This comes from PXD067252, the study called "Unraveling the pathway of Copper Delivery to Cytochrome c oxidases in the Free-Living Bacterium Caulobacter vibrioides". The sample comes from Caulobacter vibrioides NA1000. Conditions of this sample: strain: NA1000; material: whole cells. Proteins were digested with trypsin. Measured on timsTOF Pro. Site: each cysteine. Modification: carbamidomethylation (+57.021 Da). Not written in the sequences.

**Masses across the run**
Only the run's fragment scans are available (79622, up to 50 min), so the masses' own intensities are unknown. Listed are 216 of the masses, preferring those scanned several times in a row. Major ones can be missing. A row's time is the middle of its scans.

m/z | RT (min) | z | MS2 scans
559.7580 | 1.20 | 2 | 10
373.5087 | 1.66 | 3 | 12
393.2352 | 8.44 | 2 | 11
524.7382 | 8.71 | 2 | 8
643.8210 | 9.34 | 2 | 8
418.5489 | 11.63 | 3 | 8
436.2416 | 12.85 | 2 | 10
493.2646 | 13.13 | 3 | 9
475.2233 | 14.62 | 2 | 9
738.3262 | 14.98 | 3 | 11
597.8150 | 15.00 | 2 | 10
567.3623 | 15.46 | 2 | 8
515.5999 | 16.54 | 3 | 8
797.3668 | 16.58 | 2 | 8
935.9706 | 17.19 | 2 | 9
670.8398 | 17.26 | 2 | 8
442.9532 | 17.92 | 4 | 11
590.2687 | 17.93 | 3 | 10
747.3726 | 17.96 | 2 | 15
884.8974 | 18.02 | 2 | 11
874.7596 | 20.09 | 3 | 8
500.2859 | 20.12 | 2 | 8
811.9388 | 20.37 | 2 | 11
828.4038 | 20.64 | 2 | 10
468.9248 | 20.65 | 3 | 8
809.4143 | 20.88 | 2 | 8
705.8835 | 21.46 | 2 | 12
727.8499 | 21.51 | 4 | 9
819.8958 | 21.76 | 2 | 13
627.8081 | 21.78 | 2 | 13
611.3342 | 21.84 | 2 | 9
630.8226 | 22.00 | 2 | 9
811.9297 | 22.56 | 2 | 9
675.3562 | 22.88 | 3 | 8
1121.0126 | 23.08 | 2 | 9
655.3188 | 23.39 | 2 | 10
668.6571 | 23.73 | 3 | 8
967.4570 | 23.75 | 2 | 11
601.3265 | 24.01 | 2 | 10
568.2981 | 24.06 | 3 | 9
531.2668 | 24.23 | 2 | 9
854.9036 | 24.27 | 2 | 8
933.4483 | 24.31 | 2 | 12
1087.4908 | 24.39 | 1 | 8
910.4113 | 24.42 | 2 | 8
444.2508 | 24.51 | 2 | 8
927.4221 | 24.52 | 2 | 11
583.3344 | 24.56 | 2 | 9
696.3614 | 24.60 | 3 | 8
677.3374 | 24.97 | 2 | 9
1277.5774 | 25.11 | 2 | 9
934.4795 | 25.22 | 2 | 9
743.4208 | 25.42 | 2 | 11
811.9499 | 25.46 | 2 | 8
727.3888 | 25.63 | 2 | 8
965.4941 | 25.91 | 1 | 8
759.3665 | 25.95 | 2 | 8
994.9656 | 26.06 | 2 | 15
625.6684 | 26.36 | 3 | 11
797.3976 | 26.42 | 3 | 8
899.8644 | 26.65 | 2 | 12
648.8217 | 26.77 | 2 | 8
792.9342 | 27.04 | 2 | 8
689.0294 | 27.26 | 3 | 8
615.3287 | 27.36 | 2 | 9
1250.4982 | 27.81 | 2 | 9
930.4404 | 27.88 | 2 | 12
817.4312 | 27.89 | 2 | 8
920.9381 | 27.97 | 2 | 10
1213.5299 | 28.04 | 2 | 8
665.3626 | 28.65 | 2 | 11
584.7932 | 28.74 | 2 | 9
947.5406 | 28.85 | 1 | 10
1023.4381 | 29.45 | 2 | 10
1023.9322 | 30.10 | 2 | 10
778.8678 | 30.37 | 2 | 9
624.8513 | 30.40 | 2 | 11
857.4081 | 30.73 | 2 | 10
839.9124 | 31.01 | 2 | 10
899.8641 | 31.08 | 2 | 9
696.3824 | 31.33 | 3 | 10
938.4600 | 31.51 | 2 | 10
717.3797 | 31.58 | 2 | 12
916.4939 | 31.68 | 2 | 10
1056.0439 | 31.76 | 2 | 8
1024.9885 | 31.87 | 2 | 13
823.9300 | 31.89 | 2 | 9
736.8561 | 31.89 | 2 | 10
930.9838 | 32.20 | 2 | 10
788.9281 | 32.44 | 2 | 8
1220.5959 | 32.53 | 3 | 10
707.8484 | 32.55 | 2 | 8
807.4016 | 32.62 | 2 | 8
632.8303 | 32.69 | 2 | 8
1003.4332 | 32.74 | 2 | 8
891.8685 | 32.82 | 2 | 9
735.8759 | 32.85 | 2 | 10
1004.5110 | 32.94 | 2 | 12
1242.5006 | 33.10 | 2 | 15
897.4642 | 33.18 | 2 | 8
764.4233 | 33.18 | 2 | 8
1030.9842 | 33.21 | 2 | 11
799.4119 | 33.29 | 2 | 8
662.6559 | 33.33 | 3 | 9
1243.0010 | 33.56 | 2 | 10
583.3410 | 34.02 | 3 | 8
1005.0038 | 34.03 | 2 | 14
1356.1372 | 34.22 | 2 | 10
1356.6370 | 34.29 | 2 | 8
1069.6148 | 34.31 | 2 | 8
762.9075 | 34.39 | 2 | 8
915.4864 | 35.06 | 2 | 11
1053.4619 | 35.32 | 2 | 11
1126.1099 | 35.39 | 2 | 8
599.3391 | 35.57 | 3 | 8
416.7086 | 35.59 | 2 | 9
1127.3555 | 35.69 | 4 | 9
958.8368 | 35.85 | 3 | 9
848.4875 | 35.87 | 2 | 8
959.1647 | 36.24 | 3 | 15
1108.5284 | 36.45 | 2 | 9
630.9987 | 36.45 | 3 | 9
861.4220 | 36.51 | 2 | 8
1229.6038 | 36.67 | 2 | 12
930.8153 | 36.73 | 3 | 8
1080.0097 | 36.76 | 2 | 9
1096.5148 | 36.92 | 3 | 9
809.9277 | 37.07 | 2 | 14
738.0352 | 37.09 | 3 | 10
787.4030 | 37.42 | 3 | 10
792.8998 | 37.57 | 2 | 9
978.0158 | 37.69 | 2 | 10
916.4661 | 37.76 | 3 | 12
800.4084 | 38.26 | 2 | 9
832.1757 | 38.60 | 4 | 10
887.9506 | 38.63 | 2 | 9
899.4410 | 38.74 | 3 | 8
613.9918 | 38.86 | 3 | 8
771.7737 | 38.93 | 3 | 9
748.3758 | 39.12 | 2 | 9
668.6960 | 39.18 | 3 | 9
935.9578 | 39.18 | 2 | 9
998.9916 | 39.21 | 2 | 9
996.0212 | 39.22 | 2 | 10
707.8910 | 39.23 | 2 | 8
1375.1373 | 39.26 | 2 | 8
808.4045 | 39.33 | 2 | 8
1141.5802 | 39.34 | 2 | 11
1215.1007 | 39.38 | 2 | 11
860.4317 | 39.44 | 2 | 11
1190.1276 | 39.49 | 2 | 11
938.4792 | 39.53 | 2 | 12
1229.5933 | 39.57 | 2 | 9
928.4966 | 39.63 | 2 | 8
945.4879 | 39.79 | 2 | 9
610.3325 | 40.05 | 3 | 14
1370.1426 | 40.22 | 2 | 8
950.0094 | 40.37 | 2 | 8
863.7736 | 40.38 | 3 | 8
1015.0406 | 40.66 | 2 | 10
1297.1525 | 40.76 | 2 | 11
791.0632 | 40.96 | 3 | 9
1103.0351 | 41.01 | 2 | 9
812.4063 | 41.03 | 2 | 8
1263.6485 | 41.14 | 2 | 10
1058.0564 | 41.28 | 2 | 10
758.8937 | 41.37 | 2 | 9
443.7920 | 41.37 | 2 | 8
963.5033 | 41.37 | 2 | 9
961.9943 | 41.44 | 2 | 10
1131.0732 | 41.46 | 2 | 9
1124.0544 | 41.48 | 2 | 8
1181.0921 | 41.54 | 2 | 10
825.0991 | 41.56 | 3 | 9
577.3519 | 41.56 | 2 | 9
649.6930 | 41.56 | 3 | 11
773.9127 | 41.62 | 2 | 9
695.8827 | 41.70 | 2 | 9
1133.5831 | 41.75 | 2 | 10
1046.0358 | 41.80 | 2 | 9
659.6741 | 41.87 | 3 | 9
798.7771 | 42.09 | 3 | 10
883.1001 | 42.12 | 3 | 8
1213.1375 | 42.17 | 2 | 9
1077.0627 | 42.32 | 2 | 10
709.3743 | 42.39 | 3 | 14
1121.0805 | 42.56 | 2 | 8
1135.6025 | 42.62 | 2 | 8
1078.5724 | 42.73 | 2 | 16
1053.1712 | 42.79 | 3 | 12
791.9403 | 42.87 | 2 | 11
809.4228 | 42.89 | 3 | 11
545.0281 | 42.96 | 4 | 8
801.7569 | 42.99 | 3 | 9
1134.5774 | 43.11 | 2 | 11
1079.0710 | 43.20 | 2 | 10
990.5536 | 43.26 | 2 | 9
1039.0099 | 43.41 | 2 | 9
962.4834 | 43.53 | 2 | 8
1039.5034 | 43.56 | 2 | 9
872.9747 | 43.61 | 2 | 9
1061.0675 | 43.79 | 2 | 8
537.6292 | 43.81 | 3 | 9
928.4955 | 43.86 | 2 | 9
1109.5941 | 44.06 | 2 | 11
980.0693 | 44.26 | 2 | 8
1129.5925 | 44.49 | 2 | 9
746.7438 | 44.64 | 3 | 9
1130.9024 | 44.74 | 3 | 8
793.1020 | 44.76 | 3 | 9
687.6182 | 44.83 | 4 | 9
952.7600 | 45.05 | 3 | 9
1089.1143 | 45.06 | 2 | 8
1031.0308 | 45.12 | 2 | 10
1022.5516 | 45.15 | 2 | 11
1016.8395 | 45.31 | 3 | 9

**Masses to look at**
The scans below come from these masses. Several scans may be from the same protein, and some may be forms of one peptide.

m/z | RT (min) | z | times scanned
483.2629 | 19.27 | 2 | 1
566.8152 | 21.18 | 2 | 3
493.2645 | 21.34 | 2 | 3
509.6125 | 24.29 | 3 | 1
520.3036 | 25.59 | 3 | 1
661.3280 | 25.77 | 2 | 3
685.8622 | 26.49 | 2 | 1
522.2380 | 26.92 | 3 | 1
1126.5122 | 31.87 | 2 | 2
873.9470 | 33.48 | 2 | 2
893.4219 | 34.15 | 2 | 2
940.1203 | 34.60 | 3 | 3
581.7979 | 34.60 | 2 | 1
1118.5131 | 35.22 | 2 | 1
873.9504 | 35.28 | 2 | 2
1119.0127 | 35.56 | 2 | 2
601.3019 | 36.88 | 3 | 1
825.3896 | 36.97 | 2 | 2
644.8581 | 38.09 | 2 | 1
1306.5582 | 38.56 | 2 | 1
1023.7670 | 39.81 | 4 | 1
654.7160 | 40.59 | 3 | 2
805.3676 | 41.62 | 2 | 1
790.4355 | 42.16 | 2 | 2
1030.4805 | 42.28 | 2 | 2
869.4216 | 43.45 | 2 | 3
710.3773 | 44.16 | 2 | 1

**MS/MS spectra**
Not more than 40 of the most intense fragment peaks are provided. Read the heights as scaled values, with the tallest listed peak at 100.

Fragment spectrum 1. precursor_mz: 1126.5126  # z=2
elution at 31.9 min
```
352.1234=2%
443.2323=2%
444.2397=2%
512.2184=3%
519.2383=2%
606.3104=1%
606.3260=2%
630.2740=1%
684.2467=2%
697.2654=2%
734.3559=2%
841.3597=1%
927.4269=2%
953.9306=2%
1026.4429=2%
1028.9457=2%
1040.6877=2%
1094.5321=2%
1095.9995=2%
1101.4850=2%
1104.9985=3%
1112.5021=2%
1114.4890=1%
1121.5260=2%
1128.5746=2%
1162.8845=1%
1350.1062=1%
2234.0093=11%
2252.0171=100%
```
Possible peptides:
  LSM[Oxidation]NGQAQGDLSNWQYGPNR (0.90)
Peak identities:
ion	m/z
y4	443.2323
y5	606.3104
y6	734.3559
y18(2+)	1026.4429
b11-NH3	1114.4890
y9	1121.5260
prec	2252.0171

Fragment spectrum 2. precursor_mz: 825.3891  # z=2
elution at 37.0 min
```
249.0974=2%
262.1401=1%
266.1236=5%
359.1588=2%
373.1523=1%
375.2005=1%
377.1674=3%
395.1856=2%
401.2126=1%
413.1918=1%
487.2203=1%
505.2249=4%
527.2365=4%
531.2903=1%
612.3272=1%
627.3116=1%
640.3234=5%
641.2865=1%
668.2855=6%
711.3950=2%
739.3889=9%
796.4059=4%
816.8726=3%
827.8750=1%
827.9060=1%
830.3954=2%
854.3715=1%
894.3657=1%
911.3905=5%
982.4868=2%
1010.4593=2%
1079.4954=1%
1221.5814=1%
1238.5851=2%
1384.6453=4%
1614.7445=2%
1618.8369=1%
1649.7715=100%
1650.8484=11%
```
Possible peptides:
  HQFNLVGWYQDDK (0.99)
Peak identities:
ion	m/z
b2-NH3	249.0974
y2	262.1401
b2	266.1236
y3-H2O	359.1588
internal FNL	375.2005
y3	377.1674
b3-H2O	395.1856
b3	413.1918
y4-H2O	487.2203
y4	505.2249
b4	527.2365
a5	612.3272
b5	640.3234
y5	668.2855
a6	711.3950
b6	739.3889
b7	796.4059
prec-NH3(2+)	816.8726
y6	854.3715
y7-NH3	894.3657
y7	911.3905
b8	982.4868
y8	1010.4593
y11	1384.6453
prec	1649.7715

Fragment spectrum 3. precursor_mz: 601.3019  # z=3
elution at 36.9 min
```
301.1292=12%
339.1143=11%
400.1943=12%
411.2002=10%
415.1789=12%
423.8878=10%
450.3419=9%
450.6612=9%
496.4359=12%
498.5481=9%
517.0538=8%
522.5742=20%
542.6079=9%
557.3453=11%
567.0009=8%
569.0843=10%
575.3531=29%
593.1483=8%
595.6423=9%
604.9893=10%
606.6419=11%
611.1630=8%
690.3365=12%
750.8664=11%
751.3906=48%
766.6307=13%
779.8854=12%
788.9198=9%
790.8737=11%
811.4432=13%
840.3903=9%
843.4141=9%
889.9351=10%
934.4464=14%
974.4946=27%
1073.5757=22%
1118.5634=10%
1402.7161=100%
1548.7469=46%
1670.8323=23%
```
Possible peptides:
  GGWVNSQVFDHTSVLR (0.90)
Peak identities:
ion	m/z
b3	301.1292
b4	400.1943
y5-H2O	557.3453
y5	575.3531
y13(2+)	751.3906
y8	974.4946
y9	1073.5757
y12	1402.7161
y14-NH3	1670.8323

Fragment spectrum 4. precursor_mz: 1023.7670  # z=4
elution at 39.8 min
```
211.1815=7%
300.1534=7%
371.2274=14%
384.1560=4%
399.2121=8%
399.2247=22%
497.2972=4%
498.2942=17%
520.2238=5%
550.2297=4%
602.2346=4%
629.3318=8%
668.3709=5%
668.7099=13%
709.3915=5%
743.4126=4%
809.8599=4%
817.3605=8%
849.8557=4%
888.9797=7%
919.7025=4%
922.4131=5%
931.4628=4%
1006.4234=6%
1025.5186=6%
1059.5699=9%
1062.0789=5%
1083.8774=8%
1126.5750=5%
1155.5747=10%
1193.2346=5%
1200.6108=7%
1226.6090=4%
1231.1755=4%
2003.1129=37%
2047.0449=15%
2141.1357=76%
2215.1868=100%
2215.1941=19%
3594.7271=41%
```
Possible peptides:
  AIDVVMSQNQCQAGEFVPDPITGKPVFQGYTVNRPTK (0.60)
  anything else (0.40)
Peak identities:
ion	m/z
b3	300.1534
a4	371.2274
b4	399.2247
b5	498.2942
b6	629.3318
y18(3+)	668.3709
y19(2+)	1059.5699
y22(2+)	1231.1755
y18	2003.1129
y20	2215.1868
y32	3594.7271

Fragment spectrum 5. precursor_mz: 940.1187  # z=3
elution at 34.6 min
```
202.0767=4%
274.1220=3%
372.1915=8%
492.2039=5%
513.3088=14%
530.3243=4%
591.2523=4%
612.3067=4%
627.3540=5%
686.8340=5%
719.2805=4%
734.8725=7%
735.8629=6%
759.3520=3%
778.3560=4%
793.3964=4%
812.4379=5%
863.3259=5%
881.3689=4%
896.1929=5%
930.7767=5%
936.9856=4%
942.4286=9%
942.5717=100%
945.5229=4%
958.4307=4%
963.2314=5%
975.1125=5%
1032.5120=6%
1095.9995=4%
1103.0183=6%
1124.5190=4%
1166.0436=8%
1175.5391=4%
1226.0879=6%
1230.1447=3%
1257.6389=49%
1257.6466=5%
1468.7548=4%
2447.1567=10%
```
Possible peptides:
  SNAVVGSAGGCYLNPNPQGYGQNPQLR (0.90)
Peak identities:
ion	m/z
b4	372.1915
y4	513.3088
y5	627.3540
y13(2+)	734.8725
y7	812.4379
b11-H2O	942.4286
y9	1032.5120
y22-NH3(2+)	1166.0436
y11	1257.6389
y13	1468.7548
y23	2447.1567

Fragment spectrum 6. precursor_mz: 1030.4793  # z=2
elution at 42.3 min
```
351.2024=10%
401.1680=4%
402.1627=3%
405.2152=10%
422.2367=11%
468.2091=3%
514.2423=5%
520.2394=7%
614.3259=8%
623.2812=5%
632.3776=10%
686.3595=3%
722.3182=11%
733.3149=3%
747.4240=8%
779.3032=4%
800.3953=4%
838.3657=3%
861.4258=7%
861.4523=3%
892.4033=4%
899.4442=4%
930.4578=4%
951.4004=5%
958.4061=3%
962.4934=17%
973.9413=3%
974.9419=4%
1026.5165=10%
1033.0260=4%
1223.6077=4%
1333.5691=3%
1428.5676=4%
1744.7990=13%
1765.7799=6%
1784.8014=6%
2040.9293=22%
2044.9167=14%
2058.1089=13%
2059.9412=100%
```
Possible peptides:
  IYQDMADNFTDNPLAGFK (0.99)
Peak identities:
ion	m/z
y3	351.2024
b3	405.2152
y4	422.2367
b4	520.2394
y6	632.3776
b6	722.3182
y8	861.4523
y16(2+)	892.4033
b8	951.4004
y9	962.4934
y17(2+)	973.9413
y11	1223.6077
b12	1428.5676
y16-H2O	1765.7799
prec	2059.9412

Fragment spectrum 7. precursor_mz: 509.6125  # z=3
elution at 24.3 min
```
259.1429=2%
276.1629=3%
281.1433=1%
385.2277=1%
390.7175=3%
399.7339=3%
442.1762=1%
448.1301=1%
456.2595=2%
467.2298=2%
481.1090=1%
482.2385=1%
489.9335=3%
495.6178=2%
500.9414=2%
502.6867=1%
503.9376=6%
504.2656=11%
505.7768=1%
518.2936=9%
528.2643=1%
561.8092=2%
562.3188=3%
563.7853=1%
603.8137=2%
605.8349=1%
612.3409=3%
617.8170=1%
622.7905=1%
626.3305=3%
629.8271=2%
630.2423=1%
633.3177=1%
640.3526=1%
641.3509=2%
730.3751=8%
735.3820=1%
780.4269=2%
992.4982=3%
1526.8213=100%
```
Possible peptides:
  RIWGQRPDLETR (0.99)
Peak identities:
ion	m/z
y2-NH3	259.1429
y2	276.1629
b6-NH3(2+)	390.7175
prec-NH3(3+)	503.9376
y4	518.2936
internal WGQR	528.2643
b9(2+)	561.8092
b10-NH3(2+)	617.8170
b10(2+)	626.3305
y5	633.3177
b5	641.3509
y6	730.3751
b6-NH3	780.4269
b8-NH3	992.4982
prec	1526.8213

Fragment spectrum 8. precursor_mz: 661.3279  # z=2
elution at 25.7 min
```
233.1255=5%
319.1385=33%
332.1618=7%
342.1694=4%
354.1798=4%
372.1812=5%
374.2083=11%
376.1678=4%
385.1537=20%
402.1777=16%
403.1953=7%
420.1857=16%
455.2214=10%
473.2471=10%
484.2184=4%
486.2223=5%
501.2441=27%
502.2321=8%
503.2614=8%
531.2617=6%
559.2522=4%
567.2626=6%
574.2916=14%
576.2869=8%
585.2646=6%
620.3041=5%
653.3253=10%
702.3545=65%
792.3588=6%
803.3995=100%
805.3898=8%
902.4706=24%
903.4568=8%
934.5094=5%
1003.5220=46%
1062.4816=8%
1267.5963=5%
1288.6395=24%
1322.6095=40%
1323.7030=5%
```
Possible peptides:
  NGFTVTGAAEAQR (0.99)
Peak identities:
ion	m/z
b3	319.1385
y3	374.2083
b4-H2O	402.1777
b4	420.1857
y4-NH3	486.2223
b5-H2O	501.2441
b5-NH3	502.2321
y4	503.2614
y5	574.2916
b6	620.3041
y7	702.3545
y8	803.3995
y9	902.4706
y10	1003.5220

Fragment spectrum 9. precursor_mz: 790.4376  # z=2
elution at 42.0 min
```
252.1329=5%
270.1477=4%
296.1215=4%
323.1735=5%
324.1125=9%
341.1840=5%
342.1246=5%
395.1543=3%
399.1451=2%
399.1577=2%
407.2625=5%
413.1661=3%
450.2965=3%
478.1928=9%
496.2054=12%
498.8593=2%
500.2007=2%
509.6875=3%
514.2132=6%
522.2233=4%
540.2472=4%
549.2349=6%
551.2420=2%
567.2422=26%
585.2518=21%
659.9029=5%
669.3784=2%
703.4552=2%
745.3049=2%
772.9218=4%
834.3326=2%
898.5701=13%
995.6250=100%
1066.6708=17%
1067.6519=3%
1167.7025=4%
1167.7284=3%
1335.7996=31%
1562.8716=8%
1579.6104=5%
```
Possible peptides:
  EDPATAPPVLLLTSR (0.90)
Peak identities:
ion	m/z
internal PATA	341.1840
b3	342.1246
b4-H2O	395.1543
internal PPVL	407.2625
b4	413.1661
b5-H2O	496.2054
b5	514.2132
b6-H2O	567.2422
b6	585.2518
y8	898.5701
y9	995.6250
y10	1066.6708
y11	1167.7025
y13	1335.7996

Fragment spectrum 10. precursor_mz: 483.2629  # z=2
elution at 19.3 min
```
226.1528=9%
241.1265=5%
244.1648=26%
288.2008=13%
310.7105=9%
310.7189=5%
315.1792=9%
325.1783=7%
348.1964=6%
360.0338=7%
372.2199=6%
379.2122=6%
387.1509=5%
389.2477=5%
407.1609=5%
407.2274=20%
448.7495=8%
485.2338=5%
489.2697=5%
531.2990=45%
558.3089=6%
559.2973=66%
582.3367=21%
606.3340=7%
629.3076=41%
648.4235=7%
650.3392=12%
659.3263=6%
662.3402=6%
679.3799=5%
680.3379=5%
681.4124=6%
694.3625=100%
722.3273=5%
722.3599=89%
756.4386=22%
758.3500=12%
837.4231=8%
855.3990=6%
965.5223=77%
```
Possible peptides:
  TRGPFYPK (0.90)
Peak identities:
ion	m/z
y2-H2O	226.1528
b2-NH3	241.1265
y2	244.1648
b3	315.1792
y3	407.2274
a5	531.2990
b5	559.2973
a6	694.3625
b6	722.3599
prec	965.5223

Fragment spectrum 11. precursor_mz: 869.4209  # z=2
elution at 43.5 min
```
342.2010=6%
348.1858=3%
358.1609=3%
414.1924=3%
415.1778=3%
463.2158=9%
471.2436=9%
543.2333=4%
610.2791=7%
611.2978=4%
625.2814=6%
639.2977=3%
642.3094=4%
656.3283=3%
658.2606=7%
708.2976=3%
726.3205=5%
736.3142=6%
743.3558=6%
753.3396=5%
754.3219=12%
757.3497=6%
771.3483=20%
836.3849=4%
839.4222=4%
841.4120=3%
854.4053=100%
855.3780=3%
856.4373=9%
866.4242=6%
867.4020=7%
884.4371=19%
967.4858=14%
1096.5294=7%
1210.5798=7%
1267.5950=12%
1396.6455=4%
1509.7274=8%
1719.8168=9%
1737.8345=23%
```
Possible peptides:
  LDLEGNEIPFFDNSK (0.99)
Peak identities:
ion	m/z
b3	342.2010
y3	348.1858
internal DLE	358.1609
y4	463.2158
b4	471.2436
y5	610.2791
b6-NH3	625.2814
b6	642.3094
internal PFFDNS	708.2976
a7	743.3558
b7-H2O	753.3396
b7-NH3	754.3219
y6	757.3497
b7	771.3483
y7-H2O	836.3849
y7	854.4053
a8	856.4373
b8-H2O	866.4242
b8-NH3	867.4020
b8	884.4371
y8	967.4858
y9	1096.5294
y10	1210.5798
y11	1267.5950
y12	1396.6455
y13	1509.7274
prec	1737.8345

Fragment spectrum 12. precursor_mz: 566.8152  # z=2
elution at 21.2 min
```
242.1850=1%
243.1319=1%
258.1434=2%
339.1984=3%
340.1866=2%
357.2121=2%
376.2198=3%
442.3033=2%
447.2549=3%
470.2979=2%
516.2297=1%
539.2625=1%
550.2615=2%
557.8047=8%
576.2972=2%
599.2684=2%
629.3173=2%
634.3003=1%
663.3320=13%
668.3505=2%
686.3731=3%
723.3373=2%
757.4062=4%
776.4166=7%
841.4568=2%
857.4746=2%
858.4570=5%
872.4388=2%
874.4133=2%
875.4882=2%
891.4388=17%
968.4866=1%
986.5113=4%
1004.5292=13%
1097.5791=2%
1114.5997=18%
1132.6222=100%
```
Possible peptides:
  KLDLSEATQK (0.99)
Peak identities:
ion	m/z
b2	242.1850
y2-NH3	258.1434
b3-H2O	339.1984
b3-NH3	340.1866
b3	357.2121
y3	376.2198
a4	442.3033
y4	447.2549
b4	470.2979
prec-H2O(2+)	557.8047
y5	576.2972
y6	663.3320
b6-H2O	668.3505
b6	686.3731
b7	757.4062
y7	776.4166
b8	858.4570
y8-NH3	874.4133
y8	891.4388
b9-H2O	968.4866
b9	986.5113
y9	1004.5292
prec	1132.6222

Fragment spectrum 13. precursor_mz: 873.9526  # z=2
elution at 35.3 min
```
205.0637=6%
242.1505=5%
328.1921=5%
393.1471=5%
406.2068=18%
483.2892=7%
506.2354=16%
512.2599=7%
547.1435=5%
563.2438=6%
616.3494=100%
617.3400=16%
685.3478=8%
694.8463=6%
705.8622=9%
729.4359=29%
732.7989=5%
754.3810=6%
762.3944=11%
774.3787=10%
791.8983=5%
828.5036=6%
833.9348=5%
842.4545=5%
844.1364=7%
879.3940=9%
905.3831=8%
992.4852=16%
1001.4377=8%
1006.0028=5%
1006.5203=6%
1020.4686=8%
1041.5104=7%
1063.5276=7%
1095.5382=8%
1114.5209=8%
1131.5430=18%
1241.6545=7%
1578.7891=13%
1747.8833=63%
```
Possible peptides:
  LSGTM[Oxidation]GGGGNAVIPIMQK (0.90)
Peak identities:
ion	m/z
internal M[Oxidation]G	205.0637
y3	406.2068
b5	506.2354
b6	563.2438
y5	616.3494
y14(2+)	694.8463
y6	729.4359
y7	828.5036
b12-NH3	1001.4377
b13-NH3	1114.5209
b13	1131.5430
y13	1241.6545

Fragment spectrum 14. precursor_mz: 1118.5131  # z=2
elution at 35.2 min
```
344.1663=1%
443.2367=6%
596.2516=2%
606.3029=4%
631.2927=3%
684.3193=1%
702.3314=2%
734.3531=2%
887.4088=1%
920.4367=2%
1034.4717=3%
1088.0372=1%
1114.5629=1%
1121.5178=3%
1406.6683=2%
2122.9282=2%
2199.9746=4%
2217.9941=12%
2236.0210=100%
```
Compared with scan 1, this peptide measures about 16.00 Da lighter. Recurring here: that scan's y4, y5, y6 and y9.
Possible peptides:
  LSMNGQAQGDLSNWQYGPNR (0.99)
Peak identities:
ion	m/z
y4	443.2367
y5	606.3029
b6	631.2927
b7-H2O	684.3193
b7	702.3314
y6	734.3531
b9	887.4088
y7	920.4367
y8	1034.4717
y9	1121.5178
y12	1406.6683
y19	2122.9282
prec	2236.0210

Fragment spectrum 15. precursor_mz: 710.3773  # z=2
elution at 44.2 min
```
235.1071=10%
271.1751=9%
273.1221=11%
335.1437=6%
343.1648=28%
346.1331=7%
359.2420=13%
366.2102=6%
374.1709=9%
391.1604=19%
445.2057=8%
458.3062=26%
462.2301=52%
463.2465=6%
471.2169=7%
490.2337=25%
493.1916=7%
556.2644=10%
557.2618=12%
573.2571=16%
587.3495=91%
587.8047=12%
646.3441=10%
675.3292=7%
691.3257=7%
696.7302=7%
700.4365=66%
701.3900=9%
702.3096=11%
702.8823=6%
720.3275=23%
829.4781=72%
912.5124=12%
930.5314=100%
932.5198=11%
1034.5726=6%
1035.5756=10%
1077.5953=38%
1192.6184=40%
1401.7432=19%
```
Possible peptides:
  AGVDFTELEVALR (0.99)
Peak identities:
ion	m/z
y2-NH3	271.1751
b4	343.1648
y3	359.2420
y4	458.3062
b5	490.2337
internal DFTE	493.1916
b6-H2O	573.2571
y5	587.3495
y10-H2O(2+)	587.8047
y11(2+)	646.3441
y6	700.4365
b7-H2O	702.3096
b7	720.3275
y7	829.4781
y8-H2O	912.5124
y8	930.5314
y9	1077.5953
y10	1192.6184

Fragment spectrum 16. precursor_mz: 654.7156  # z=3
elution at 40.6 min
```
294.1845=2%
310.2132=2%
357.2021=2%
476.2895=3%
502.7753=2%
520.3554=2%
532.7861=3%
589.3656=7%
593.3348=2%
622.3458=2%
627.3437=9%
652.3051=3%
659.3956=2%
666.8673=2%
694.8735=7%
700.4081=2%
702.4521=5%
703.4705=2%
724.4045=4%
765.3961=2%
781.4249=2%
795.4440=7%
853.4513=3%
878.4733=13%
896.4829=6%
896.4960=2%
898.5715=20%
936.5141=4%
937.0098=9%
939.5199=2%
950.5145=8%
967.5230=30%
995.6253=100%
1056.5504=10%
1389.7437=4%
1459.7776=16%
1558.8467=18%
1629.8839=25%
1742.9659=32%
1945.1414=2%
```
Compared with scan 9, the neutral mass is about 382.26 Da heavier. Recurring here: that scan's y8 and y9. Shifted by that mass: that scan's b3 to 724.4045 (b6 here), b4 to 795.4440 (b7 here), b5 to 896.4829 (b8 here), b6 to 967.5230 (b9 here).
Possible peptides:
  LLREDPATAPPVLLLTSR (0.99)
Peak identities:
ion	m/z
internal PVL	310.2132
y4	476.2895
b10(2+)	532.7861
y5	589.3656
b12-NH3(2+)	622.3458
b5	627.3437
y13-H2O(2+)	659.3956
y6	702.4521
b6	724.4045
y15-H2O(2+)	781.4249
b7	795.4440
b8-H2O	878.4733
b8	896.4829
y8	898.5715
a9	939.5199
b9	967.5230
y9	995.6253

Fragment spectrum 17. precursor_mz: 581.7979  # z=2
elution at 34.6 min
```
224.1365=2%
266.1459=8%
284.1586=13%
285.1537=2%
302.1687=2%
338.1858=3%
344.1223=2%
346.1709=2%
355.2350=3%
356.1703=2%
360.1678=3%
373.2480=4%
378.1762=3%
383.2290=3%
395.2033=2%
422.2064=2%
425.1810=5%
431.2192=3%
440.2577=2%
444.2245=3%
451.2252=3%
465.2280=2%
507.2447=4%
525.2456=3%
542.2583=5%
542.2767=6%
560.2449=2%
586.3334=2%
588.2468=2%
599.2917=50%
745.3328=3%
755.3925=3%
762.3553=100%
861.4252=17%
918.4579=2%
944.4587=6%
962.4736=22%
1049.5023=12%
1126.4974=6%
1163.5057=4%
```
Possible peptides:
  LSTVYGFGYR (0.99)
Peak identities:
ion	m/z
b3-H2O	284.1586
b3	302.1687
y2	338.1858
y3-NH3	378.1762
b4-H2O	383.2290
y3	395.2033
internal YGFG	425.1810
y7(2+)	431.2192
y4-NH3	525.2456
y4	542.2767
y5	599.2917
y6-NH3	745.3328
y6	762.3553
y7	861.4252
y8-H2O	944.4587
y8	962.4736
y9	1049.5023

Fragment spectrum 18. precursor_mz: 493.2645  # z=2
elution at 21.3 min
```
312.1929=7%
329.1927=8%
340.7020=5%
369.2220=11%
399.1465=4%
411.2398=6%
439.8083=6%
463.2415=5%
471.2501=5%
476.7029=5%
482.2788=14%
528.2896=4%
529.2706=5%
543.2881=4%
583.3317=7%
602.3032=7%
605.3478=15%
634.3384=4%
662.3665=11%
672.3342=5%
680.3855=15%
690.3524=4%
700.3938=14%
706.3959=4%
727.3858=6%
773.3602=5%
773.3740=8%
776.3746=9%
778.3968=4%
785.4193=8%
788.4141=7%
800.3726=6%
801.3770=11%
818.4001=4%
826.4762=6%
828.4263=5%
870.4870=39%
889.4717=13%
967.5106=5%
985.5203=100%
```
Possible peptides: not identified

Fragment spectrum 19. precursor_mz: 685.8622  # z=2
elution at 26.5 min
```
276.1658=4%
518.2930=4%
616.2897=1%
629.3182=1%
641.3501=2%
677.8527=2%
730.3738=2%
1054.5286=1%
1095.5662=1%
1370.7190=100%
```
Against scan 7, this peptide measures about 156.11 Da lighter. Recurring here: scan 7's y2, y4 and y6.
Possible peptides:
  IWGQRPDLETR (0.90)
Peak identities:
ion	m/z
y2	276.1658
y4	518.2930
y5-NH3	616.2897
y10(2+)	629.3182
b5	641.3501
y6	730.3738
y9-NH3	1054.5286
b9	1095.5662
prec	1370.7190

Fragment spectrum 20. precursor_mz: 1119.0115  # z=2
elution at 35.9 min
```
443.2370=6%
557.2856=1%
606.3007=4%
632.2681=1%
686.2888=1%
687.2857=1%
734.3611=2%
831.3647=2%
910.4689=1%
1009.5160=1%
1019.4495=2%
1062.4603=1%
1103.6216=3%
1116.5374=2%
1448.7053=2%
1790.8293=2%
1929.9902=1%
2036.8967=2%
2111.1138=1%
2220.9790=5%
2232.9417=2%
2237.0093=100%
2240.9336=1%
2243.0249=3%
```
Against scan 14, this peptide measures about 1.00 Da heavier. The peaks in common include that scan's y4, y5 and y6.
Possible peptides:
  LSMN[Deamidated]GQAQGDLSNWQYGPNR (0.85)
  anything else (0.15)
Peak identities:
ion	m/z
y4	443.2370
y5	606.3007
b6	632.2681
b7-NH3	686.2888
y6	734.3611
b8	831.3647
y19(2+)	1062.4603
y16	1790.8293
y18	2036.8967
prec	2237.0093

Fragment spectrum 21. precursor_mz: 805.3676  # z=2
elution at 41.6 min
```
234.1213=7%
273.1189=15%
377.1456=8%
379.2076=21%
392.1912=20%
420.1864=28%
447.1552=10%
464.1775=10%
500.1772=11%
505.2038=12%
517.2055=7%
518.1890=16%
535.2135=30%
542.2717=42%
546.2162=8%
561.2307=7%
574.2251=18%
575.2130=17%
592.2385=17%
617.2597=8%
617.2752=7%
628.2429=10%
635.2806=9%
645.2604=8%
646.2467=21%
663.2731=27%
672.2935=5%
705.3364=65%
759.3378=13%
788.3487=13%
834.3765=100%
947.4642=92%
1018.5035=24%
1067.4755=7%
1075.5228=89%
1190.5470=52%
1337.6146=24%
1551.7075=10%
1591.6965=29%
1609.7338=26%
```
Possible peptides:
  ASNFDGAIEYYFGR (0.99)
Peak identities:
ion	m/z
b3	273.1189
internal NFD	377.1456
y3	379.2076
a4	392.1912
b4	420.1864
internal SNFD	464.1775
b5-H2O	517.2055
b5-NH3	518.1890
b5	535.2135
y4	542.2717
b6-H2O	574.2251
b6-NH3	575.2130
b6	592.2385
a7	635.2806
b7-H2O	645.2604
b7-NH3	646.2467
b7	663.2731
y5	705.3364
b8-NH3	759.3378
y6	834.3765
y7	947.4642
y8	1018.5035
y9	1075.5228
y10	1190.5470
y11	1337.6146
prec	1609.7338

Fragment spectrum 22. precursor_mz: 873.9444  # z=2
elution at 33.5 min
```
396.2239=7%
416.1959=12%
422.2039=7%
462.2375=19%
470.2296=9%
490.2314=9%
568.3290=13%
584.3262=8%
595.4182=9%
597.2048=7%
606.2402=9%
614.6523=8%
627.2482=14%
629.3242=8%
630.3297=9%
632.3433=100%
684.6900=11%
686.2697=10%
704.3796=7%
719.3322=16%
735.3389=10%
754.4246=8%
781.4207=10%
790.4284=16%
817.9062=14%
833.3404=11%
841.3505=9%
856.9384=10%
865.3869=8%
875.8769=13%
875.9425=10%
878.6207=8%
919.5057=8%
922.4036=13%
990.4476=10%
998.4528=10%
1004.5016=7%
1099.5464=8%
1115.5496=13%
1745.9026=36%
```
Possible peptides:
  LSGTMGGGGNAVIPIM[Oxidation]QK (0.60)
  anything else (0.40)
Peak identities:
ion	m/z
y3	422.2039
a5	462.2375
b5	490.2314
y13(2+)	629.3242
y5	632.3433
b13	1115.5496

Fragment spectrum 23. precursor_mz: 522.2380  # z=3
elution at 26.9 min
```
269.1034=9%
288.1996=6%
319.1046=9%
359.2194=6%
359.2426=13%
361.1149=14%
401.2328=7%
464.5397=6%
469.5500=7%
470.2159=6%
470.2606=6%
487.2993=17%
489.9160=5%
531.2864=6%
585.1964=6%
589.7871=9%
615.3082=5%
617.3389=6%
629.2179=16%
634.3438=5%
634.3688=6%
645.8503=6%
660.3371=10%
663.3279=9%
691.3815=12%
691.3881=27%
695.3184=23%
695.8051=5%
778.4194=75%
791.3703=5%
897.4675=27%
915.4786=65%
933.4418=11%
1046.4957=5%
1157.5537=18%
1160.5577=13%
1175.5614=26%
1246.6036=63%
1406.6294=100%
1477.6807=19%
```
Possible peptides:
  SACAEMHSGFQALR (0.99)
Peak identities:
ion	m/z
y2	288.1996
b3	319.1046
y3	359.2426
internal CAE	361.1149
y12(3+)	469.5500
y4	487.2993
y5-NH3	617.3389
y5	634.3688
y6	691.3881
y12-NH3(2+)	695.3184
b13(2+)	695.8051
y7	778.4194
y8-H2O	897.4675
y8	915.4786
y10-H2O	1157.5537
y10	1175.5614
y11	1246.6036
y12	1406.6294
y13	1477.6807

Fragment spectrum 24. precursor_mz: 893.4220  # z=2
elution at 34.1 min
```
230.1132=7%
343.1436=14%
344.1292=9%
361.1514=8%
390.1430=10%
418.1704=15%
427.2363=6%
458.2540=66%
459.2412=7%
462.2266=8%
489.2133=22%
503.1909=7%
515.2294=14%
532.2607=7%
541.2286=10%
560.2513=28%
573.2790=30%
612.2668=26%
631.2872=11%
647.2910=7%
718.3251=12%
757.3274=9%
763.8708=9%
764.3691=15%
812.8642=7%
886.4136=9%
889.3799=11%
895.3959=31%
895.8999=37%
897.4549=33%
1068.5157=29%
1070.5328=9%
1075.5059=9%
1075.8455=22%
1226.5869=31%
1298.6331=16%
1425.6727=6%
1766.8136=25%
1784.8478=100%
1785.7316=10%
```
Possible peptides:
  CVTGAAASGNPNLDPWR (0.99)
Peak identities:
ion	m/z
internal TGA	230.1132
b3-H2O	343.1436
b3	361.1514
b4	418.1704
y3	458.2540
b5	489.2133
b6	560.2513
y4	573.2790
b7	631.2872
b8	718.3251
b9-H2O	757.3274
y15(2+)	763.8708
y15(2+)+i	764.3691
b10	889.3799
y7	897.4549
y9	1068.5157
y11	1226.5869
y14	1425.6727

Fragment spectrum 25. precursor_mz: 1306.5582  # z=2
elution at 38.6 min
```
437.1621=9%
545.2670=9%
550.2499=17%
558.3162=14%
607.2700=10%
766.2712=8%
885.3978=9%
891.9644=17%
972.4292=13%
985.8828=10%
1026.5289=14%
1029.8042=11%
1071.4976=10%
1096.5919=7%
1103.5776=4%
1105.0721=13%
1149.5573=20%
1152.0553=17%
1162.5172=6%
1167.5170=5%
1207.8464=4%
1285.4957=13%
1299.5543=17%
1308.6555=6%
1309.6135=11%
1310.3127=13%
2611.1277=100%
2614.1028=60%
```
Possible peptides:
  DSYAIGAFSSEGNNEVSSDM[Oxidation]NVFR (0.60)
  anything else (0.40)
Peak identities:
ion	m/z
b4	437.1621
b5	550.2499
b6	607.2700
b12-H2O	1167.5170
b13	1299.5543

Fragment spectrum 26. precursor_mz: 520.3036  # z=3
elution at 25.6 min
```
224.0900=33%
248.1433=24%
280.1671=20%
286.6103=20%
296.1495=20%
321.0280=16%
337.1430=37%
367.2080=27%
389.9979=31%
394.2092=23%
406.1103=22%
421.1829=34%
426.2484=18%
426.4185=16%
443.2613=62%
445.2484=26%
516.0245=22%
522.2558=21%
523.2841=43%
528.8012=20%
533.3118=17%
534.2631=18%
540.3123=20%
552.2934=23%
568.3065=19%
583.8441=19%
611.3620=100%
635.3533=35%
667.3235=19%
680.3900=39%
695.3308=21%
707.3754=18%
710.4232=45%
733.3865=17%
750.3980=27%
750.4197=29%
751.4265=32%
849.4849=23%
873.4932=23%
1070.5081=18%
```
Possible peptides:
  AKPPTPASVVAPPQAK (0.90)
Peak identities:
ion	m/z
b3-NH3	280.1671
internal APPQ	394.2092
y4	443.2613
y5-NH3	523.2841
y5	540.3123
y6	611.3620
y14(2+)	680.3900
y7	710.4232
b8-NH3	733.3865
b8	750.4197
b9	849.4849

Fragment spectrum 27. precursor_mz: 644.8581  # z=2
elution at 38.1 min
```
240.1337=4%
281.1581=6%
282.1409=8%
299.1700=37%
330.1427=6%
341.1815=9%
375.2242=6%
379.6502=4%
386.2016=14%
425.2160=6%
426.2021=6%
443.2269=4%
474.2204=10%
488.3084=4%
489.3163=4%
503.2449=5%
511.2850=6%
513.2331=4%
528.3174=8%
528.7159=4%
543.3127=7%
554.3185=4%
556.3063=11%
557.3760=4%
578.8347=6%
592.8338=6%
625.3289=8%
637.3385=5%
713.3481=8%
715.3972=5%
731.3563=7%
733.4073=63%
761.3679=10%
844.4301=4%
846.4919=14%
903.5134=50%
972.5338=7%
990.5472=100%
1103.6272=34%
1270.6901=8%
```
Possible peptides:
  NALSGISGTLDLK (0.99)
Peak identities:
ion	m/z
b3-H2O	281.1581
b3-NH3	282.1409
b3	299.1700
y3	375.2242
b4	386.2016
b5-H2O	425.2160
b5-NH3	426.2021
b5	443.2269
y4	488.3084
a6	528.3174
y11-H2O(2+)	543.3127
b6	556.3063
y12-H2O(2+)	578.8347
b7-H2O	625.3289
y7-H2O	715.3972
y7	733.4073
y8	846.4919
y9	903.5134
y10-H2O	972.5338
y10	990.5472
y11	1103.6272

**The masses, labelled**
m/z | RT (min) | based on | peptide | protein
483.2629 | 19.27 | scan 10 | TRGPFYPK | TonB-dependent receptor (A0A0H3C6A4)
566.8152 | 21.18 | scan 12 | KLDLSEATQK | Glutathione S-transferase (A0A0H3CA44)
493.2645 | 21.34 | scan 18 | unknown | -
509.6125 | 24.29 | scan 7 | RIWGQRPDLETR | Two-component response regulator (A0A0H3CD95)
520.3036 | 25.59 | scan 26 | AKPPTPASVVAPPQAK | phospholipase C (A0A0H3CCF7)
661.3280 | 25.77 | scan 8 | NGFTVTGAAEAQR | TonB-dependent receptor (A0A0H3C6A4)
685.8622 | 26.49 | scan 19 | IWGQRPDLETR | Two-component response regulator (A0A0H3CD95)
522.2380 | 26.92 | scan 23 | SACAEMHSGFQALR | Glutathione S-transferase (A0A0H3CA44)
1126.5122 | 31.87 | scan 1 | LSM[Oxidation]NGQAQGDLSNWQYGPNR | TonB-dependent receptor (A0A0H3C6A4)
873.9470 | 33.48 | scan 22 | LSGTMGGGGNAVIPIM[Oxidation]QK (uncertain) | TonB-dependent receptor (A0A0H3C6A4), if the peptide is right
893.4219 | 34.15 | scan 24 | CVTGAAASGNPNLDPWR | TonB-dependent receptor (A0A0H3C6A4)
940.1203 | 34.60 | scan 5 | SNAVVGSAGGCYLNPNPQGYGQNPQLR | TonB-dependent receptor (A0A0H3C6A4)
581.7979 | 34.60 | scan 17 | LSTVYGFGYR | Two-component response regulator (A0A0H3CD95)
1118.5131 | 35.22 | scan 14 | LSMNGQAQGDLSNWQYGPNR | TonB-dependent receptor (A0A0H3C6A4)
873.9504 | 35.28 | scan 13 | LSGTM[Oxidation]GGGGNAVIPIMQK | TonB-dependent receptor (A0A0H3C6A4)
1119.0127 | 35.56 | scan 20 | LSMN[Deamidated]GQAQGDLSNWQYGPNR | TonB-dependent receptor (A0A0H3C6A4)
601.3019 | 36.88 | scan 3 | GGWVNSQVFDHTSVLR | phospholipase C (A0A0H3CCF7)
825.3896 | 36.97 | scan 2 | HQFNLVGWYQDDK | TonB-dependent receptor (A0A0H3C6A4)
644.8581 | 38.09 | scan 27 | NALSGISGTLDLK | TonB-dependent receptor (A0A0H3C6A4)
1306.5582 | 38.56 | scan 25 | DSYAIGAFSSEGNNEVSSDM[Oxidation]NVFR (uncertain) | TonB-dependent receptor (A0A0H3C6A4), if the peptide is right
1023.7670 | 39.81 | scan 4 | AIDVVMSQNQCQAGEFVPDPITGKPVFQGYTVNRPTK (uncertain) | TonB-dependent receptor (A0A0H3C6A4), if the peptide is right
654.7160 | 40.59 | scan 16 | LLREDPATAPPVLLLTSR | Two-component response regulator (A0A0H3CD95)
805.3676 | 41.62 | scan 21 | ASNFDGAIEYYFGR | TonB-dependent receptor (A0A0H3C6A4)
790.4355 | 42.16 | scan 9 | EDPATAPPVLLLTSR | Two-component response regulator (A0A0H3CD95)
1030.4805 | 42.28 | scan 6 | IYQDMADNFTDNPLAGFK | phospholipase C (A0A0H3CCF7)
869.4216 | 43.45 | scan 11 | LDLEGNEIPFFDNSK | TonB-dependent receptor (A0A0H3C6A4)
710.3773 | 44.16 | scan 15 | AGVDFTELEVALR | Glutathione S-transferase (A0A0H3CA44)

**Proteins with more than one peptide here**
- Scans 1, 2, 5, 8, 10, 11, 13, 14, 20, 21, 24 and 27: 10 peptides of TonB-dependent receptor (CCNA_01021, A0A0H3C6A4). These scans cover residues 157-169, 178-190, 390-409, 420-427, 439-465, 797-827, 917-944 and 958-975 of its 1037 residues. Scans 4, 22 and 25 may belong here too.
- Scans 3, 6 and 26: 3 peptides of phospholipase C (CCNA_03126, A0A0H3CCF7). These scans cover residues 233-250, 413-428 and 485-500 of its 686 residues.
- Scans 7, 9, 16, 17 and 19: 5 peptides of Two-component response regulator (CCNA_03434, A0A0H3CD95). These scans cover residues 99-116, 214-225 and 248-257 of its 270 residues.
- Scans 12, 15 and 23: 3 peptides of Glutathione S-transferase (CCNA_02569, A0A0H3CA44). These scans cover residues 24-36, 96-109 and 122-131 of its 209 residues.